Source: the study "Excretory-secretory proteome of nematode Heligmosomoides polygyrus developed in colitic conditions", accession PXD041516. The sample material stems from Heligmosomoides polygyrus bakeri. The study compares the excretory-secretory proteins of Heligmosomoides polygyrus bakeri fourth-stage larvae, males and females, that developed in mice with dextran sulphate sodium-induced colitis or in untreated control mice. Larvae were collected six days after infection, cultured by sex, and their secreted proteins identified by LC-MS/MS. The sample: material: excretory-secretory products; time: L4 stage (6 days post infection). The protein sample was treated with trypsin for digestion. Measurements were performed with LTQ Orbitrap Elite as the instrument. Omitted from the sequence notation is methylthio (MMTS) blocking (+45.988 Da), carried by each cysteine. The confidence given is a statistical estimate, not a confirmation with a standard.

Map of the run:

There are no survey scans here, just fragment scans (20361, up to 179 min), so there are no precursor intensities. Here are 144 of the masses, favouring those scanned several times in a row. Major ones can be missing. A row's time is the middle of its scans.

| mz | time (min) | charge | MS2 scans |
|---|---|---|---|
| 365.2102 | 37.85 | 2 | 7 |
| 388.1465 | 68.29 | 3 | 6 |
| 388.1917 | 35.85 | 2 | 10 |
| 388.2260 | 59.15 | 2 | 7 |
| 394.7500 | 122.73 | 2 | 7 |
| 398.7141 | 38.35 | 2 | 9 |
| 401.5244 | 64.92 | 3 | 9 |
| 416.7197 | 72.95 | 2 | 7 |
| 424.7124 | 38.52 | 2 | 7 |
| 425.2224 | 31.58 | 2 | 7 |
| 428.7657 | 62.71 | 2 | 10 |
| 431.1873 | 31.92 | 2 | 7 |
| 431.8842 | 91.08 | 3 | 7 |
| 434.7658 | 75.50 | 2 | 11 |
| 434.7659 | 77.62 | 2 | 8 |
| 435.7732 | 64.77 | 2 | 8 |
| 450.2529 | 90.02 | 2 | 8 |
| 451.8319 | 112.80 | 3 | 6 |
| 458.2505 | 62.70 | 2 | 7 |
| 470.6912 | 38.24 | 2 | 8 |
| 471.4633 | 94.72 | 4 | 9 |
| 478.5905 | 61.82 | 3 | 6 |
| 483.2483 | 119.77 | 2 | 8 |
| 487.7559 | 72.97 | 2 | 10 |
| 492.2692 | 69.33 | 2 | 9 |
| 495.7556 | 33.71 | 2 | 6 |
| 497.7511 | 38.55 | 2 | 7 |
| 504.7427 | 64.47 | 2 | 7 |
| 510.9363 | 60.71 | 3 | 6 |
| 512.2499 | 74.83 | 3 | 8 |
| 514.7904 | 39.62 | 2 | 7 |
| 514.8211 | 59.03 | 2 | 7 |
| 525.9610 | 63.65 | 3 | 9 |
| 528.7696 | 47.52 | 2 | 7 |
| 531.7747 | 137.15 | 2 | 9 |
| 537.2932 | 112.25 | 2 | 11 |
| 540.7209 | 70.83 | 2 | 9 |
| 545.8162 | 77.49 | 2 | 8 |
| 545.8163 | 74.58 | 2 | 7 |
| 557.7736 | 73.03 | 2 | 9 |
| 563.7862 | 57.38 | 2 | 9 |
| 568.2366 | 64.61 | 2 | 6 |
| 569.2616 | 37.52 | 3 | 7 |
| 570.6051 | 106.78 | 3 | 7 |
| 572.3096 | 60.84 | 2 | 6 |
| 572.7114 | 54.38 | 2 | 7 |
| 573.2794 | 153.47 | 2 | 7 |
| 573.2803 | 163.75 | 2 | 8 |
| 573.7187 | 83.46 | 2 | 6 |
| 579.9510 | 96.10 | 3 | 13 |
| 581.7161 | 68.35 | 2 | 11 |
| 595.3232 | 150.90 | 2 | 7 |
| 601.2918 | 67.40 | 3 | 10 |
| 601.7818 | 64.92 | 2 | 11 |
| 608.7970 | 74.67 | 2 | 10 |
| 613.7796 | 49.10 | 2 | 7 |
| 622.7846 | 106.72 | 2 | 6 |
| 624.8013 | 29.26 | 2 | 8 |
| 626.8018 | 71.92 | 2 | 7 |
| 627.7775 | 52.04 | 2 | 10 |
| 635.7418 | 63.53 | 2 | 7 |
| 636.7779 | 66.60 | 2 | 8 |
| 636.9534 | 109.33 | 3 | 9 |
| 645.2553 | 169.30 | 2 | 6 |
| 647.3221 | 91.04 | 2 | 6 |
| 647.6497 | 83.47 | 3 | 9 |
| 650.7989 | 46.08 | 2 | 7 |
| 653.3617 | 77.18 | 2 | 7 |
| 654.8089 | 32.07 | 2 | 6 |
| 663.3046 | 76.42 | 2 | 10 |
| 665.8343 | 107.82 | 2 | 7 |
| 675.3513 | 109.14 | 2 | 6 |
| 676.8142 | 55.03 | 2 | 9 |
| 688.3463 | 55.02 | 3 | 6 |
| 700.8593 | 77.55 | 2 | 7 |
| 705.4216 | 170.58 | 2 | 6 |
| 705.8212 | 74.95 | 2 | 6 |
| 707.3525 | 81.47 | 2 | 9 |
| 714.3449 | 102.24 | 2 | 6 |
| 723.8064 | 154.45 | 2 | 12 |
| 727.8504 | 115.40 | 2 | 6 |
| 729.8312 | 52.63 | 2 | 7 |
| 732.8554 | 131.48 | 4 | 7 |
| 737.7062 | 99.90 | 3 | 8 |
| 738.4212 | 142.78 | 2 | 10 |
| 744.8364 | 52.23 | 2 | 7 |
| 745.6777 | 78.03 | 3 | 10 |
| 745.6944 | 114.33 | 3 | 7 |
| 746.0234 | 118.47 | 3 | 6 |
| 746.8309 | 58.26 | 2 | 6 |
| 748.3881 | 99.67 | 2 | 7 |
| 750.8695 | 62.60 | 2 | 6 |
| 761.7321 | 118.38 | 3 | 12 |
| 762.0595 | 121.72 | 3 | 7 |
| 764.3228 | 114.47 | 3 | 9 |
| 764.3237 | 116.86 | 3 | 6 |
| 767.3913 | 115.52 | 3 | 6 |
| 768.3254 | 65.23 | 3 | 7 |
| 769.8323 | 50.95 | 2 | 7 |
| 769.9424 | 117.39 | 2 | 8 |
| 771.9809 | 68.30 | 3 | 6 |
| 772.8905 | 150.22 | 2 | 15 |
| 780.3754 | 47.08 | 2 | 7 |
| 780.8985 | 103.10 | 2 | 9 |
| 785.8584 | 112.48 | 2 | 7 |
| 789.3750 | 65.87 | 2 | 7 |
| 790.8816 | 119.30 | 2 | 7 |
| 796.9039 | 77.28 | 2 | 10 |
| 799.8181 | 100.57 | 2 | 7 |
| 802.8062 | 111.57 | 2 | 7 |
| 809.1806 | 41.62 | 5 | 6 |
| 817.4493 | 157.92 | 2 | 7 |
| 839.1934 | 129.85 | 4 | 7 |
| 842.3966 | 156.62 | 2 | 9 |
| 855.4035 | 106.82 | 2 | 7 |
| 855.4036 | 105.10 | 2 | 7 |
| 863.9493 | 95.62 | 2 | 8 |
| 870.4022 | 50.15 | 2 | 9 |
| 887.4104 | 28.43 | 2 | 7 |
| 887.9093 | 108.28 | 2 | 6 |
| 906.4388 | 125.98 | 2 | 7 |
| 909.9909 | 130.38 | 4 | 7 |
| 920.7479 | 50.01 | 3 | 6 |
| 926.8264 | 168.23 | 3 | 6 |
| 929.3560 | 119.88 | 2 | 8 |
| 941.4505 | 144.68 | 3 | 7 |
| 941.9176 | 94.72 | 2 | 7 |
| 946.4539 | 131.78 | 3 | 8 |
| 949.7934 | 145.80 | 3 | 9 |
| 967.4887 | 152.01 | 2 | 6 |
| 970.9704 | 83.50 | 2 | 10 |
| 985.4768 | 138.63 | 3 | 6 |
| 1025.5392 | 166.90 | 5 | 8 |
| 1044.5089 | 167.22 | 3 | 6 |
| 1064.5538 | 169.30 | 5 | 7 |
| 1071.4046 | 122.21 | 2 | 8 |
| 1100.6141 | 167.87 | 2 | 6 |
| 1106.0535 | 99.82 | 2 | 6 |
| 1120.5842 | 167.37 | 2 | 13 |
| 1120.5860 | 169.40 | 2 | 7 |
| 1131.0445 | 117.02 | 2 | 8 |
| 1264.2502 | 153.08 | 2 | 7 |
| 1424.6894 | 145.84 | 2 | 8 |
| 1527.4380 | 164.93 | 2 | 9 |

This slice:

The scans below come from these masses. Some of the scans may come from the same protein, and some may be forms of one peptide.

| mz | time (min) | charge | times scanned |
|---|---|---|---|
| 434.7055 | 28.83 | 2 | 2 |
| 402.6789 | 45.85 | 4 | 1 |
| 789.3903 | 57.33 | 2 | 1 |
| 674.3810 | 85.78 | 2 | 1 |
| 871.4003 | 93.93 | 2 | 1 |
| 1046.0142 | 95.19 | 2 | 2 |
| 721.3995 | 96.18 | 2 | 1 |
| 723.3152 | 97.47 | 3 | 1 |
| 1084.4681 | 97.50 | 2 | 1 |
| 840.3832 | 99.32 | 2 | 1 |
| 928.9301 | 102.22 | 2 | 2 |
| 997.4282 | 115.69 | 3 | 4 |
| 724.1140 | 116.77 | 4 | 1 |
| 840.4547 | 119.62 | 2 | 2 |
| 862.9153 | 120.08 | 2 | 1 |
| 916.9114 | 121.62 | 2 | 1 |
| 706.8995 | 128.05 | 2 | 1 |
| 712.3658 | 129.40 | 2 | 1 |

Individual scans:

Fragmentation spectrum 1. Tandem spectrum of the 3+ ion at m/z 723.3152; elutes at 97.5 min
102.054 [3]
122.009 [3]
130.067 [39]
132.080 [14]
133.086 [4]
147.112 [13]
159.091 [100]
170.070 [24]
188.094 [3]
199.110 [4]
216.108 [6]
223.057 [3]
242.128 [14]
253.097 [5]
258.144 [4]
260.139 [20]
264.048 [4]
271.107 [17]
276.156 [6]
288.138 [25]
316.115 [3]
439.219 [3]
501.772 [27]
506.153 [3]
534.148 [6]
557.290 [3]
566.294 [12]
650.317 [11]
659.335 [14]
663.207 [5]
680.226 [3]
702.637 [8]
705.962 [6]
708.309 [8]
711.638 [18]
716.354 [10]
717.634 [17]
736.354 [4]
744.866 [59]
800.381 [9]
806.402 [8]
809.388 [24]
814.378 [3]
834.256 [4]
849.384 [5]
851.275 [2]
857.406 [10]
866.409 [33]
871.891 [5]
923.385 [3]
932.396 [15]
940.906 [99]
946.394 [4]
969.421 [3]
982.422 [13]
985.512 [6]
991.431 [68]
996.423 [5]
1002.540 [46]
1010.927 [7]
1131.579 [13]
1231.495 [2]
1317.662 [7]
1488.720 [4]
Possible identities:
1. WTCNEGNWEPVRPNYEK 99%
Protein: Sushi domain-containing protein (A0A183GVF6)
Fragment matches:
ion	m/z
immonium E	102.054
y2-NH3^2+	130.067
y1	147.112
immonium W	159.091
y2-H2O	258.144
a2	260.139
int(CN)	264.048
y2	276.156
y3	439.219
y8^2+	501.772
b4-NH3	534.148
y9-H2O^2+	557.290
y9^2+	566.294
y5	650.317
y10^2+	659.335
y11^2+	716.354
parent-NH3^3+	717.634
y12-NH3^2+	736.354
y12^2+	744.866
y13-H2O^2+	800.381
y13^2+	809.388
b7-NH3	834.256
b7	851.275
y14-H2O^2+	857.406
y14^2+	866.409
y15-NH3^2+	932.396
y15^2+	940.906
y16-H2O^2+	982.422
y8-NH3	985.512
y16^2+	991.431
y8	1002.540
y9	1131.579
y10	1317.662
y12	1488.720

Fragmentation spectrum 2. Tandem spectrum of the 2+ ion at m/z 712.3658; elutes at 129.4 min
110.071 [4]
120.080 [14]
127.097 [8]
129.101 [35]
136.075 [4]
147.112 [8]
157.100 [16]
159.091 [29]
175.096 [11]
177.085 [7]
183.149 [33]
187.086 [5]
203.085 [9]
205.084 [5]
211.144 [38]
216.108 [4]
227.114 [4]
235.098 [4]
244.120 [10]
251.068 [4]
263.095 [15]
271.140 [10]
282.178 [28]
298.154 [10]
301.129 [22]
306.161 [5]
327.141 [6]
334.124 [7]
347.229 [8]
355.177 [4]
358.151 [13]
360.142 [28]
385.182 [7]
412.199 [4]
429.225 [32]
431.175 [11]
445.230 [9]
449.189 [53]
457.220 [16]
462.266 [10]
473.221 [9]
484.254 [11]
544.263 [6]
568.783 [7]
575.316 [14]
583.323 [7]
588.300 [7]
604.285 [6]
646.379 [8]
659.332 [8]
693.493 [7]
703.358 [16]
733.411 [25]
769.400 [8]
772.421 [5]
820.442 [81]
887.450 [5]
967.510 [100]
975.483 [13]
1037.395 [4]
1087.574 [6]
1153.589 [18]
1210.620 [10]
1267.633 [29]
Possible identities:
1. GVGGWFSSALDTVK 99%
Protein: Senescence domain-containing protein (HPBE_LOCUS5590, A0A3P7XHG9)
Fragment matches:
ion	m/z
immonium F	120.080
a2	129.101
y1	147.112
b2	157.100
immonium W	159.091
b4	271.140
int(GGW)	301.129
y3	347.229
a5	429.225
y4-NH3	445.230
b5	457.220
y9^2+	484.254
y10-NH3^2+	568.783
b6	604.285
y6	646.379
parent-H2O^2+	703.358
y7	733.411
y8	820.442
y9	967.510
y10	1153.589
y11	1210.620
y12	1267.633

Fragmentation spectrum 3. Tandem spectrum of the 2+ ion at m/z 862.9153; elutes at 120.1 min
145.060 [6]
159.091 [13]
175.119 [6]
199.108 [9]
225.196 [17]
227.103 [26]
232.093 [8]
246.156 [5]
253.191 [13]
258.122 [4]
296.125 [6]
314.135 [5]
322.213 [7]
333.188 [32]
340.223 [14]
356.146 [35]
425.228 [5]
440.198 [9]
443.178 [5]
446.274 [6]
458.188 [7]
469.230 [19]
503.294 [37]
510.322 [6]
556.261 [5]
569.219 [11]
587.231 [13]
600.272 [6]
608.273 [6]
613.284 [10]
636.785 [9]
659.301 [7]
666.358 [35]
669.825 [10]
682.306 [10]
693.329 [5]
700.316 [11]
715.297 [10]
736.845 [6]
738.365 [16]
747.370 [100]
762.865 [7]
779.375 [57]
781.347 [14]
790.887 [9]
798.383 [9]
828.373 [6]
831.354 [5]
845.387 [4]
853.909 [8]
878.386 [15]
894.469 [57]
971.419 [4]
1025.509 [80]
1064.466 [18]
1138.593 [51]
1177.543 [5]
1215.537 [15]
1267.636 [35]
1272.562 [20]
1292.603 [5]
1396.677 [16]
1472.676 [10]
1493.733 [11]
Possible identities:
1. SGSPEELMDLYGISAR 99%
Protein: transketolase (HPBE_LOCUS24200, A0A183GND1)
Fragment matches:
ion	m/z
b2	145.060
y1	175.119
int(PE-CO)	199.108
int(PE)	227.103
b3	232.093
y2	246.156
int(SPE-H2O)	296.125
int(SPE)	314.135
y3	333.188
int(PEE)	356.146
int(SPEE)	443.178
y4	446.274
b5	458.188
int(PEEL)	469.230
y5	503.294
b6-H2O	569.219
b6	587.231
int(PEELM)	600.272
y6	666.358
b7-H2O	682.306
b7	700.316
int(PEELMD)	715.297
y13-H2O^2+	738.365
y13^2+	747.370
y14^2+	790.887
b8	831.354
parent-H2O^2+	853.909
y8	894.469
y9	1025.509
y10	1138.593
y11	1267.636
y12	1396.677
y13	1493.733

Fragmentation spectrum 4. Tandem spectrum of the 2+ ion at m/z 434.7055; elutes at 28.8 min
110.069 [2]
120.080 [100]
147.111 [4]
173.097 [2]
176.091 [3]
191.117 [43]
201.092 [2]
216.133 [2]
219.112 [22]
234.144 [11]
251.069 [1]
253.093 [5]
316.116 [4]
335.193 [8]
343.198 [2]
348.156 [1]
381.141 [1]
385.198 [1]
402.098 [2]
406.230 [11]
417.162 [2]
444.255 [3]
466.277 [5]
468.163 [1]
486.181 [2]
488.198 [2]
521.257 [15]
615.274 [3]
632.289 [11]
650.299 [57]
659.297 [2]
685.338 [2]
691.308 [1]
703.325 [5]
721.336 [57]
Possible identities:
1. FAEDATSK 99%
Protein: Phosphoglycerate kinase (HPBE_LOCUS20431, A0A183GDT5)
Fragment matches:
ion	m/z
immonium F	120.080
y1	147.111
a2	191.117
y2-H2O	216.133
b2	219.112
y2	234.144
int(AED)	316.116
y3	335.193
b3	348.156
y4	406.230
int(EDAT)	417.162
y5	521.257
y6-H2O	632.289
y6	650.299
y7-H2O	703.325
y7	721.336

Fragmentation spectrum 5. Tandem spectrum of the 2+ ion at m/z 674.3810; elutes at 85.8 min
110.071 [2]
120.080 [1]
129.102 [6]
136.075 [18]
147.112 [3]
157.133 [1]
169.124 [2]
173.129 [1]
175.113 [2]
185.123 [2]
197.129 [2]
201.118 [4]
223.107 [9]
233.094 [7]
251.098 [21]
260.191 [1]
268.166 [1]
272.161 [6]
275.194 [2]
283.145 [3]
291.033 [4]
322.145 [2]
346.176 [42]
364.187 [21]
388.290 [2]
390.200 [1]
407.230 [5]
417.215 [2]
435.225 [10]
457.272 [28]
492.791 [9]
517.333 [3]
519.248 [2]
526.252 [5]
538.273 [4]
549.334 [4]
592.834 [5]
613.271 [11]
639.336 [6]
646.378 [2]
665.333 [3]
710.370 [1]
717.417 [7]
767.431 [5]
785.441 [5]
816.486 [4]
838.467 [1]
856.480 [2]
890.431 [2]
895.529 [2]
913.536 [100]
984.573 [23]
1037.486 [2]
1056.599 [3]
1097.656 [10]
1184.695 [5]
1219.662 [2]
Possible identities:
1. YSLAPVAEELKK 99%
Protein: Phosphoglycerate kinase (HPBE_LOCUS20431, A0A183GDT5)
Fragment matches:
ion	m/z
y1-H2O	129.102
immonium Y	136.075
y1	147.112
int(PV)	197.129
a2	223.107
b2-H2O	233.094
int(APV)	268.166
int(SLA)	272.161
b3-H2O	346.176
b3	364.187
y3	388.290
a4	407.230
b4-H2O	417.215
b4	435.225
y8^2+	457.272
y9^2+	492.791
y4	517.333
int(PVAEE)	526.252
y10^2+	549.334
int(PVAEEL)	639.336
y5	646.378
y6	717.417
y7	816.486
y8-H2O	895.529
y8	913.536
y9	984.573
y10	1097.656
y11	1184.695

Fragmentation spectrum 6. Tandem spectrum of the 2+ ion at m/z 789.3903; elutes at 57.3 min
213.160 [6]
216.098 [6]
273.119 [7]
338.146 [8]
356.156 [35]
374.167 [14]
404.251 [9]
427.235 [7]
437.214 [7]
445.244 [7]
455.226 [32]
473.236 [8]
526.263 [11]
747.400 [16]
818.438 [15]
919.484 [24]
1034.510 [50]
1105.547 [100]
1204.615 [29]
Possible identities:
1. SGAGTVADTASNAAGTVK 99%
Protein: Senescence domain-containing protein (HPBE_LOCUS5590, A0A3P7XHG9)
Fragment matches:
ion	m/z
b3	216.098
b4	273.119
b5-H2O	356.156
b5	374.167
y4	404.251
b6-H2O	455.226
b6	473.236
b7-H2O	526.263
y8	747.400
y9	818.438
y10	919.484
y11	1034.510
y12	1105.547
y13	1204.615

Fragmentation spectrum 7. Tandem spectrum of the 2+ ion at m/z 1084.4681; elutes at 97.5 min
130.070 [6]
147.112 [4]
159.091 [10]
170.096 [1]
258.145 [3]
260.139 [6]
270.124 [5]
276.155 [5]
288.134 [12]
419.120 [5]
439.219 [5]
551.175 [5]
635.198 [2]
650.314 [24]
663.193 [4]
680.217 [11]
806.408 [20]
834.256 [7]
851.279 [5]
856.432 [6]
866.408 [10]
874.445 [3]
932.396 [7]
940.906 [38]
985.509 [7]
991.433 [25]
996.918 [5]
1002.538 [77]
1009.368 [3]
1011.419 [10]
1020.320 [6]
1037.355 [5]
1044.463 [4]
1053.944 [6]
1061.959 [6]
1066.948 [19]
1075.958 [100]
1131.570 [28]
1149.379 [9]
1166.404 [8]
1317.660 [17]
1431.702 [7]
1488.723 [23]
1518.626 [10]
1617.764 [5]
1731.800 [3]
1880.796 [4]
Same neutral mass as scan 1, in a different charge state and at about the same time. Shared peaks include that scan's y5, y8, y9, y10, y12, y14^2+, y15^2+ and y16^2+.
Possible identities:
1. WTCNEGNWEPVRPNYEK 99%
Protein: Sushi domain-containing protein (A0A183GVF6)
Fragment matches:
ion	m/z
y1	147.112
immonium W	159.091
y2-H2O	258.145
a2	260.139
b2-H2O	270.124
y2	276.155
b2	288.134
b3-H2O	419.120
y3	439.219
b4	551.175
y5	650.314
b5-NH3	663.193
b5	680.217
y6	806.408
b7-NH3	834.256
b7	851.279
y14^2+	866.408
y15-NH3^2+	932.396
y15^2+	940.906
y8-NH3	985.509
y16^2+	991.433
y8	1002.538
a8	1009.368
b16^2+	1011.419
b8	1037.355
parent-NH3^2+	1075.958
y9	1131.570
b9-NH3	1149.379
b9	1166.404
y10	1317.660
y11	1431.702
y12	1488.723
b12	1518.626
y13	1617.764
y14	1731.800
y15	1880.796

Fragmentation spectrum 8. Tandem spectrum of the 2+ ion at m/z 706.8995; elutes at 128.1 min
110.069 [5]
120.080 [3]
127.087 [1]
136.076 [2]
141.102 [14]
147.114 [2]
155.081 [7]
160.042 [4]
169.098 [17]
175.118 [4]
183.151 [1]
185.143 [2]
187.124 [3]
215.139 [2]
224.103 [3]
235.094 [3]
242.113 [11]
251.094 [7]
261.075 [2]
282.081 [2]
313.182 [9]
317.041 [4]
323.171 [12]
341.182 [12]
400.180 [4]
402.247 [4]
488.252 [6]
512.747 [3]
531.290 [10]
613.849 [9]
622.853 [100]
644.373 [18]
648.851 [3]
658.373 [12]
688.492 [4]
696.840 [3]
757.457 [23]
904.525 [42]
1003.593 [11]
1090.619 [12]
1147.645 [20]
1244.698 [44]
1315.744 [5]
Possible identities:
1. PAPGSVFLLENLR 99%
Protein: Phosphoglycerate kinase (HPBE_LOCUS20431, A0A183GDT5)
Fragment matches:
ion	m/z
immonium F	120.080
int(PG-CO)	127.087
a2	141.102
int(PG)	155.081
b2	169.098
y1	175.118
int(PGS-H2O)	224.103
int(PGS)	242.113
b4	323.171
int(PGSV)	341.182
y3	402.247
int(PGSVF)	488.252
y4	531.290
y11-H2O^2+	613.849
y11^2+	622.853
y5	644.373
y12^2+	658.373
y6	757.457
y7	904.525
y8	1003.593
y9	1090.619
y10	1147.645
y11	1244.698
y12	1315.744

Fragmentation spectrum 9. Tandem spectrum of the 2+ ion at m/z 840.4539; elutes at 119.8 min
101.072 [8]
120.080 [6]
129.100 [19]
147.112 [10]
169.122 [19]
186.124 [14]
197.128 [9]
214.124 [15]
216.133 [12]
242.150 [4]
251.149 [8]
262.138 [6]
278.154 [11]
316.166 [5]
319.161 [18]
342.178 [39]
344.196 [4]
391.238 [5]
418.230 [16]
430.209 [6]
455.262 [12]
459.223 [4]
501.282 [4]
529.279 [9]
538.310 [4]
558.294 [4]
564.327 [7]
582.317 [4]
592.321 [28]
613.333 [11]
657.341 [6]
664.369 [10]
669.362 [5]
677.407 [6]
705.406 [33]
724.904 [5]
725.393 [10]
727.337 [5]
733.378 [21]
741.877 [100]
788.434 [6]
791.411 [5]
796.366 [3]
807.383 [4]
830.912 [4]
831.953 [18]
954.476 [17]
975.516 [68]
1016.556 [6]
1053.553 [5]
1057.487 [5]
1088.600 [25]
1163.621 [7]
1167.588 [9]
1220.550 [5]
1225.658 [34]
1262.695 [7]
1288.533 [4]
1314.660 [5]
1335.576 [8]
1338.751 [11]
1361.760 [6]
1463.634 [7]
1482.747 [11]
Possible identities:
1. NVQIHLPVDFVVGDK 90%
Protein: Phosphoglycerate kinase (HPBE_LOCUS20431, A0A183GDT5)
Fragment matches:
ion	m/z
immonium Q	101.072
immonium F	120.080
y1	147.112
a2	186.124
int(PV)	197.128
int(QI)	242.150
int(IH)	251.149
y2	262.138
y3	319.161
b3	342.178
y4	418.230
b4	455.262
int(PVDF)	459.223
int(PVDFV)	558.294
a5	564.327
b10^2+	582.317
b5	592.321
y11^2+	613.333
y6	664.369
a6	677.407
b6	705.406
y13-H2O^2+	724.904
y13-NH3^2+	725.393
parent-NH3^2+	831.953
y9	975.516
b9	1016.556
y10	1088.600
b10	1163.621
y11	1225.658
b11	1262.695
y12	1338.751
b12	1361.760

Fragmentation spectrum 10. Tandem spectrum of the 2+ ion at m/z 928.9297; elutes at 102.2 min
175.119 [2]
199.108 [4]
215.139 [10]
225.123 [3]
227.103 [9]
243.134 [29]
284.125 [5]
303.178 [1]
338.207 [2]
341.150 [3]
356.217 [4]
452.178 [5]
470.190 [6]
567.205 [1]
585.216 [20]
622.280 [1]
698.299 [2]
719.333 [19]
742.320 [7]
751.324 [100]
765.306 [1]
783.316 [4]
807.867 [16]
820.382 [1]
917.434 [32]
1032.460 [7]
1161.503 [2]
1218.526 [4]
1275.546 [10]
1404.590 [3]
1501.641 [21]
Possible identities:
1. ELLPEGGEDPTPGLCQR 99%
Protein: Sushi domain-containing protein (A0A183GVF6)
Fragment matches:
ion	m/z
y1	175.119
int(PT)	199.108
a2	215.139
b2-H2O	225.123
int(PE)	227.103
b2	243.134
int(PEG)	284.125
y2	303.178
b3-H2O	338.207
b3	356.217
y3	452.178
int(PEGGE)	470.190
int(PEGGED)	585.216
y5	622.280
y6	719.333
y14-H2O^2+	742.320
y14^2+	751.324
y15^2+	807.867
y7	820.382
y8	917.434
y9	1032.460
y10	1161.503
y11	1218.526
y12	1275.546
y13	1404.590
y14	1501.641

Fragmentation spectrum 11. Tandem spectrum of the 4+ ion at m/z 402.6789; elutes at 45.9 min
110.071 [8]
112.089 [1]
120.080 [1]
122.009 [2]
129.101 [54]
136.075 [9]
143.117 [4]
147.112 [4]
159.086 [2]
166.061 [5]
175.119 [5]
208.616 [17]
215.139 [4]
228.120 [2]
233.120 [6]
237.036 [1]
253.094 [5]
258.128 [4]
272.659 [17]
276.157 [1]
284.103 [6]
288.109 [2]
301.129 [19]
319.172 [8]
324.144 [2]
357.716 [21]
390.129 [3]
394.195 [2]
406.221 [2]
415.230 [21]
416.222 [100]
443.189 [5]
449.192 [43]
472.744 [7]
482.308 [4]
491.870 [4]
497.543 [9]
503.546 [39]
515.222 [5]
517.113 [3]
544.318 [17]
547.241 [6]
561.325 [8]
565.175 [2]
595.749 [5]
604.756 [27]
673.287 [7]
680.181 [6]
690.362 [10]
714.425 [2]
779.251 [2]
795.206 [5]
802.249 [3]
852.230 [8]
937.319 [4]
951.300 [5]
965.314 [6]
Possible identities:
1. VYHDCDDGIKPGSR 99%
Protein: Transthyretin-like family protein (HPBE_LOCUS14156, A0A183FZH2)
Fragment matches:
ion	m/z
immonium H	110.071
immonium Y	136.075
y1	175.119
y4^2+	208.616
int(HD)	253.094
int(YH)	301.129
y3	319.172
y7^2+	357.716
b6^2+	390.129
y8-H2O^2+	406.221
y8^2+	415.230
y4	416.222
y12^3+	449.192
y9^2+	472.744
y13^3+	503.546
b4	515.222
int(HDCD)	517.113
y5	544.318
y10^2+	547.241
y11-H2O^2+	595.749
y11^2+	604.756
y12^2+	673.287
y7	714.425
b6	779.251
b8	951.300

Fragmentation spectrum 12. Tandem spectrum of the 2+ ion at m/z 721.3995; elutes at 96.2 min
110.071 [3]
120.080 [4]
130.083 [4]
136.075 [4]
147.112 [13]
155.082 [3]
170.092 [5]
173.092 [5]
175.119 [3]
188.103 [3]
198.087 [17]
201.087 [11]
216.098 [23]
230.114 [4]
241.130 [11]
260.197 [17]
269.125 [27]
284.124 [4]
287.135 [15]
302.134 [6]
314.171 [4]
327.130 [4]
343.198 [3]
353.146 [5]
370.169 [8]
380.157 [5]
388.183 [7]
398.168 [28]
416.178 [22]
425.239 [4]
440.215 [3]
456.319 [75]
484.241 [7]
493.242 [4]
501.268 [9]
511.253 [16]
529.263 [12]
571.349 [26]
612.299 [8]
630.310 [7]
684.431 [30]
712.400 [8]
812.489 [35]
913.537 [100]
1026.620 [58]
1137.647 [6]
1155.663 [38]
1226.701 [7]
Possible identities:
1. GGTAELTQIDPVLK 99%
Protein: Transthyretin-like family protein (HPBE_LOCUS14156, A0A183FZH2)
Fragment matches:
ion	m/z
y1	147.112
int(TA-H2O)	155.082
int(TA)	173.092
a3	188.103
b3-H2O	198.087
int(AE)	201.087
b3	216.098
int(TQ)	230.114
y2	260.197
b4-H2O	269.125
int(TAE-H2O)	284.124
b4	287.135
int(TAE)	302.134
int(AEL)	314.171
int(LTQ)	343.198
a5	388.183
b5-H2O	398.168
b5	416.178
int(IDPV)	425.239
y4	456.319
a6	501.268
b6-H2O	511.253
b6	529.263
y5	571.349
b7-H2O	612.299
b7	630.310
y6	684.431
parent-H2O^2+	712.400
y7	812.489
y8	913.537
y9	1026.620
y10-H2O	1137.647
y10	1155.663
y11	1226.701

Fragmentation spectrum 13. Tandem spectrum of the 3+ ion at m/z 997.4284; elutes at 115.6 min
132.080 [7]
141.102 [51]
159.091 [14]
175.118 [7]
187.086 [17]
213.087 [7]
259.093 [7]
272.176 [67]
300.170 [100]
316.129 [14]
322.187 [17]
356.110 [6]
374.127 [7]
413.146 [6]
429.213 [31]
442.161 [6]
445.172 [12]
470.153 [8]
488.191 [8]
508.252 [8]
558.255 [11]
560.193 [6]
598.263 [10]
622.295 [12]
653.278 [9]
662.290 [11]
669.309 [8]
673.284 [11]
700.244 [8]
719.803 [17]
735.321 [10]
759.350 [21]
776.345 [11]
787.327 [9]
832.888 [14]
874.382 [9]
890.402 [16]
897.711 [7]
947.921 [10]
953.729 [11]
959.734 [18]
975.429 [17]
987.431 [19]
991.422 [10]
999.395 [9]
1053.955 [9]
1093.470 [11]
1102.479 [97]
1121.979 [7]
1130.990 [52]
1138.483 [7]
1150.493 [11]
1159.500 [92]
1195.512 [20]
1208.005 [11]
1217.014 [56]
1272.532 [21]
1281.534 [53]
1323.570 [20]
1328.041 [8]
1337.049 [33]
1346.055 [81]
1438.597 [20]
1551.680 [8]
Possible identities:
1. LWEEDGGPDPDDLLDQGYTDHNGEFR 99%
Protein: Transthyretin-like family protein (HPBE_LOCUS14156, A0A183FZH2)
Fragment matches:
ion	m/z
immonium W	159.091
y1	175.118
int(PD)	213.087
int(EE)	259.093
a2	272.176
b2	300.170
int(WE)	316.129
y2	322.187
b3	429.213
int(WEE)	445.172
y4	508.252
b4	558.255
y10^2+	598.263
y5	622.295
y11-H2O^2+	653.278
y11^2+	662.290
int(PDDLLD)	669.309
b5	673.284
y12^2+	719.803
y6	759.350
y13^2+	776.345
b7	787.327
y14^2+	832.888
y7	874.382
y15^2+	890.402
y24^3+	897.711
y16^2+	947.921
y25^3+	959.734
y8	975.429
y17-H2O^2+	987.431
parent-H2O^3+	991.422
y18^2+	1053.955
y19-H2O^2+	1093.470
y19^2+	1102.479
y20-H2O^2+	1121.979
y20^2+	1130.990
y9	1138.483
y21-H2O^2+	1150.493
y21^2+	1159.500
y10	1195.512
y22-H2O^2+	1208.005
y22^2+	1217.014
y23-H2O^2+	1272.532
y23^2+	1281.534
y11	1323.570
y24-H2O^2+	1337.049
y24^2+	1346.055
y12	1438.597
y13	1551.680

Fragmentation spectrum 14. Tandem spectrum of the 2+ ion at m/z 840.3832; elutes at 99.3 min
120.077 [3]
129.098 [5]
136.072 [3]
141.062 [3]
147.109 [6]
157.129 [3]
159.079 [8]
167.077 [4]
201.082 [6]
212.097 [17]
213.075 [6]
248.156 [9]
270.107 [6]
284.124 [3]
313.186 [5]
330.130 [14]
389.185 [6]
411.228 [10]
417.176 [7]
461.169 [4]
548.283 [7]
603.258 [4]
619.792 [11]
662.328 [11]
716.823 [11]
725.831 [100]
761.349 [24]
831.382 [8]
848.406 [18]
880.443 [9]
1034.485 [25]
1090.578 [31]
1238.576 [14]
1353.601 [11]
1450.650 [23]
Possible identities:
1. ASAPDGFWWNHYTK 99%
Protein: Fibrinogen C-terminal domain-containing protein (HPBE_LOCUS1581, A0A183F5Y8)
Fragment matches:
ion	m/z
b2	159.079
int(PDG)	270.107
int(APD)	284.124
y3	411.228
int(PDGF)	417.176
y4	548.283
int(PDGFW)	603.258
y9^2+	619.792
y5	662.328
y11-H2O^2+	716.823
y11^2+	725.831
y12^2+	761.349
parent-H2O^2+	831.382
y6	848.406
y7	1034.485
y9	1238.576
y10	1353.601
y11	1450.650

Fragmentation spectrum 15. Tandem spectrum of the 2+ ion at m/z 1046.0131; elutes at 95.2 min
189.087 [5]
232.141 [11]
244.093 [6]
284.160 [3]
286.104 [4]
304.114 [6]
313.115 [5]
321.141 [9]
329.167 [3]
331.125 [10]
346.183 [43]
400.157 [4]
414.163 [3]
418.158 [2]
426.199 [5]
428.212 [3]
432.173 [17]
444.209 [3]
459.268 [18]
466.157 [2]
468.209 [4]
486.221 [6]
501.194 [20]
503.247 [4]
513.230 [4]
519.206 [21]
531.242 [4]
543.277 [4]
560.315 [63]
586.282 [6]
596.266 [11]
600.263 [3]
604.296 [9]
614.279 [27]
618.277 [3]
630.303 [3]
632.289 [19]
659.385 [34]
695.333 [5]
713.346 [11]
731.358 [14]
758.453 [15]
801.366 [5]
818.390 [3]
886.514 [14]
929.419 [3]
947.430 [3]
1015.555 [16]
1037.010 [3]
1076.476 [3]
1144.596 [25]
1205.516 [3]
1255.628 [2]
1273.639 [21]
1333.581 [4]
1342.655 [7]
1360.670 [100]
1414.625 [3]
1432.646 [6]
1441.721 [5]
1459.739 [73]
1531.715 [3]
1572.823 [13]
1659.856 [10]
Possible identities:
1. TSDQSIVSEEEQVVTINGR 99%
Protein: Secreted protein (HPBE_LOCUS25638, A0A183GSH0)
Fragment matches:
ion	m/z
b2	189.087
y2	232.141
int(DQ)	244.093
b3-H2O	286.104
b3	304.114
int(SDQ-H2O)	313.115
int(SDQ)	331.125
y3	346.183
b4-H2O	414.163
int(SDQS)	418.158
b4	432.173
int(DQSI)	444.209
y4	459.268
int(EEQV)	486.221
b5-H2O	501.194
b5	519.206
y5	560.315
a6	604.296
b6-H2O	614.279
b6	632.289
y6	659.385
b7-H2O	713.346
b7	731.358
y7	758.453
b8-NH3	801.366
b8	818.390
y8	886.514
b9-H2O	929.419
b9	947.430
y9	1015.555
parent-H2O^2+	1037.010
b10	1076.476
y10	1144.596
b11	1205.516
y11-H2O	1255.628
y11	1273.639
b12	1333.581
y12-H2O	1342.655
y12	1360.670
b13-H2O	1414.625
b13	1432.646
y13-H2O	1441.721
y13	1459.739
b14	1531.715
y14	1572.823
y15	1659.856

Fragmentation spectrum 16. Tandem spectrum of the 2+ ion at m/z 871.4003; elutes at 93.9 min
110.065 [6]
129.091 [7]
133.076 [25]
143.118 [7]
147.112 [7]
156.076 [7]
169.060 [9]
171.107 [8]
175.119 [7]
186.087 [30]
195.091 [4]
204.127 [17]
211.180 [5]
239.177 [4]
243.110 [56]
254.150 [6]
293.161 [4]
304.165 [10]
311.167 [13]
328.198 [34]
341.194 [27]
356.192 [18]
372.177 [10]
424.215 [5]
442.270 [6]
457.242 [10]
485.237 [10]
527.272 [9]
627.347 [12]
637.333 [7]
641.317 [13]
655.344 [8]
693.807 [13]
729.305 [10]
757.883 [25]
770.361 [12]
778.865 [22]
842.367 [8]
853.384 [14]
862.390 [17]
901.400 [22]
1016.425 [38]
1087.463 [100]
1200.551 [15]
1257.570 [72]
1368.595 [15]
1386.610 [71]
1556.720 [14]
Possible identities:
1. GQGIEGIADMENWHGK 99%
Protein: transketolase (HPBE_LOCUS24200, A0A183GND1)
Fragment matches:
ion	m/z
y1	147.112
b2-NH3	169.060
b2	186.087
b3	243.110
a4	328.198
y3	341.194
b4	356.192
a5	457.242
b5	485.237
y4	527.272
a7	627.347
b7-H2O	637.333
y5	641.317
b7	655.344
y12^2+	693.807
y6	770.361
y14^2+	778.865
parent-H2O^2+	862.390
y7	901.400
y8	1016.425
y9	1087.463
y10	1200.551
y11	1257.570
y12-H2O	1368.595
y12	1386.610
y14	1556.720

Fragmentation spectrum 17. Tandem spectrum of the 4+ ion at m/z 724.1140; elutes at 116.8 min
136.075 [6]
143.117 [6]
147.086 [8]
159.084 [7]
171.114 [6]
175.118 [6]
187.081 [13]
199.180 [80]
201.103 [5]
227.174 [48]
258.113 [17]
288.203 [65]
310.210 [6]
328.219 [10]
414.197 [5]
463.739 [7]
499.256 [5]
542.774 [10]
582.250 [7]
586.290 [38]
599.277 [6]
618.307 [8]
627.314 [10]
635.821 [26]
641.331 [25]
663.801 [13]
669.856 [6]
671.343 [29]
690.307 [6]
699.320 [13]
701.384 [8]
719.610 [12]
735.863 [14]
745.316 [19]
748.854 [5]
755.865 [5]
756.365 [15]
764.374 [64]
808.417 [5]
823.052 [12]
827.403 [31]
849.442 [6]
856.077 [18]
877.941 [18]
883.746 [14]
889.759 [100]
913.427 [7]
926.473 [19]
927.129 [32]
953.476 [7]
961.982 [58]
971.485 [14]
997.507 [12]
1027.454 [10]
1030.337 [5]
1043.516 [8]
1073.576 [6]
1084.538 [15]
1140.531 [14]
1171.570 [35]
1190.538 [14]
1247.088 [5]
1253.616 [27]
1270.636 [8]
Possible identities:
1. ILTVEDHYPAGGIGEAVSSAVADHTDIR 99%
Protein: transketolase (HPBE_LOCUS24200, A0A183GND1)
Fragment matches:
ion	m/z
immonium Y	136.075
int(GI-CO)	143.117
int(GI)	171.114
y1	175.118
a2	199.180
b2	227.174
y2	288.203
b3-H2O	310.210
b3	328.219
y8^2+	463.739
y9^2+	499.256
y10^2+	542.774
y11^2+	586.290
b12-H2O^2+	618.307
b12^2+	627.314
y12^2+	635.821
y5	641.331
y13^2+	671.343
parent-H2O^4+	719.610
y14^2+	735.863
y15-NH3^2+	755.865
y6	756.365
y15^2+	764.374
b7	808.417
y24^3+	823.052
y7	827.403
y25^3+	856.077
y18^2+	877.941
y26^3+	889.759
y8	926.473
b8-H2O	953.476
y20^2+	961.982
b8	971.485
y9	997.507
y21^2+	1043.516
y10	1084.538
y11	1171.570
b12	1253.616
y12	1270.636

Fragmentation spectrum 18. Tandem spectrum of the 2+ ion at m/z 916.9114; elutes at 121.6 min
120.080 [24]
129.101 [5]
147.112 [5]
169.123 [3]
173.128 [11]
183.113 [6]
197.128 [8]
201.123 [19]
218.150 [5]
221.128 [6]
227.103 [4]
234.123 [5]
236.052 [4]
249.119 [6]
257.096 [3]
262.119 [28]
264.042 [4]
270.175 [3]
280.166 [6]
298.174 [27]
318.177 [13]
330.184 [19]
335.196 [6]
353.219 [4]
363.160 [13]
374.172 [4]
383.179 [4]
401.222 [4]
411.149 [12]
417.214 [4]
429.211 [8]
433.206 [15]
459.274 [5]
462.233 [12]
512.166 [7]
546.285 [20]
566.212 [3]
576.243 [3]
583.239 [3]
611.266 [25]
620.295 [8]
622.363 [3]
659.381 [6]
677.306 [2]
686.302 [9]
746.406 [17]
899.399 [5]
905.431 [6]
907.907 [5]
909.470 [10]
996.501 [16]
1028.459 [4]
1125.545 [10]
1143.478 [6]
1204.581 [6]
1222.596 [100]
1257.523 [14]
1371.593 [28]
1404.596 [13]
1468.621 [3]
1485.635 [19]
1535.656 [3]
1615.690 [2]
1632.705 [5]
Possible identities:
1. VTFNCPESYSILDGNK 99%
Protein: Sushi domain-containing protein (A0A183GVF6)
Fragment matches:
ion	m/z
immonium F	120.080
y1-H2O	129.101
y1	147.112
a2	173.128
b2-H2O	183.113
b2	201.123
int(PE)	227.103
int(FN-CO)	234.123
int(FN)	262.119
y3	318.177
b3-H2O	330.184
y4	433.206
b4	462.233
int(TFNC)	512.166
y5	546.285
y12^2+	686.302
y7	746.406
parent-H2O^2+	907.907
y8	909.470
y9	996.501
y10	1125.545
y11-H2O	1204.581
y11	1222.596
y12	1371.593
y13-NH3	1468.621
y13	1485.635
y14-NH3	1615.690
y14	1632.705

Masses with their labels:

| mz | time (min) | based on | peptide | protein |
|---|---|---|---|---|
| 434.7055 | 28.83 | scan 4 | FAEDATSK | Phosphoglycerate kinase (A0A183GDT5) |
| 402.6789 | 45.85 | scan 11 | VYHDCDDGIKPGSR | Transthyretin-like family protein (A0A183FZH2) |
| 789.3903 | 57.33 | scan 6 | SGAGTVADTASNAAGTVK | Senescence domain-containing protein (A0A3P7XHG9) |
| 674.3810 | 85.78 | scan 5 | YSLAPVAEELKK | Phosphoglycerate kinase (A0A183GDT5) |
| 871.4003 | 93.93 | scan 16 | GQGIEGIADMENWHGK | transketolase (A0A183GND1) |
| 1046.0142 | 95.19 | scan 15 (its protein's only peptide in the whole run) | TSDQSIVSEEEQVVTINGR | Secreted protein (A0A183GSH0) (rests on one peptide) |
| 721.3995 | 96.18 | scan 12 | GGTAELTQIDPVLK | Transthyretin-like family protein (A0A183FZH2) |
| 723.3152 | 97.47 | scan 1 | WTCNEGNWEPVRPNYEK | Sushi domain-containing protein (A0A183GVF6) |
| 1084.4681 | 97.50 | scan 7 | WTCNEGNWEPVRPNYEK | Sushi domain-containing protein (A0A183GVF6) |
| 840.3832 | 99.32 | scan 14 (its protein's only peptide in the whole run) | ASAPDGFWWNHYTK | Fibrinogen C-terminal domain-containing protein (A0A183F5Y8) (rests on one peptide) |
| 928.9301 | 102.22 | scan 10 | ELLPEGGEDPTPGLCQR | Sushi domain-containing protein (A0A183GVF6) |
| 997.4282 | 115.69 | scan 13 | LWEEDGGPDPDDLLDQGYTDHNGEFR | Transthyretin-like family protein (A0A183FZH2) |
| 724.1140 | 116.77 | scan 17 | ILTVEDHYPAGGIGEAVSSAVADHTDIR | transketolase (A0A183GND1) |
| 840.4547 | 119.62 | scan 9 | NVQIHLPVDFVVGDK | Phosphoglycerate kinase (A0A183GDT5) |
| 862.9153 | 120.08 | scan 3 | SGSPEELMDLYGISAR | transketolase (A0A183GND1) |
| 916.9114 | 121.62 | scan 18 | VTFNCPESYSILDGNK | Sushi domain-containing protein (A0A183GVF6) |
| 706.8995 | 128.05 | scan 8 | PAPGSVFLLENLR | Phosphoglycerate kinase (A0A183GDT5) |
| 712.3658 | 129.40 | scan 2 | GVGGWFSSALDTVK | Senescence domain-containing protein (A0A3P7XHG9) |

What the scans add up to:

- Scans 1, 7, 10 and 18: 3 peptides of Sushi domain-containing protein (A0A183GVF6). These scans cover residues 29-44, 55-71 and 128-144 of its 146 residues.
- Scans 2 and 6: 2 peptides of Senescence domain-containing protein (HPBE_LOCUS5590, A0A3P7XHG9). These scans cover residues 408-421 and 484-501 of its 694 residues.
- Scans 3, 16 and 17: 3 peptides of transketolase (HPBE_LOCUS24200, A0A183GND1). These scans cover residues 228-243, 525-552 and 564-579 of its 588 residues.
- Scans 4, 5, 8 and 9: 4 peptides of Phosphoglycerate kinase (HPBE_LOCUS20431, A0A183GDT5). These scans cover residues 74-85, 109-121 and 275-297 of its 415 residues.
- Scans 11, 12 and 13: 3 peptides of Transthyretin-like family protein (HPBE_LOCUS14156, A0A183FZH2). These scans cover residues 41-66 and 69-96 of its 135 residues.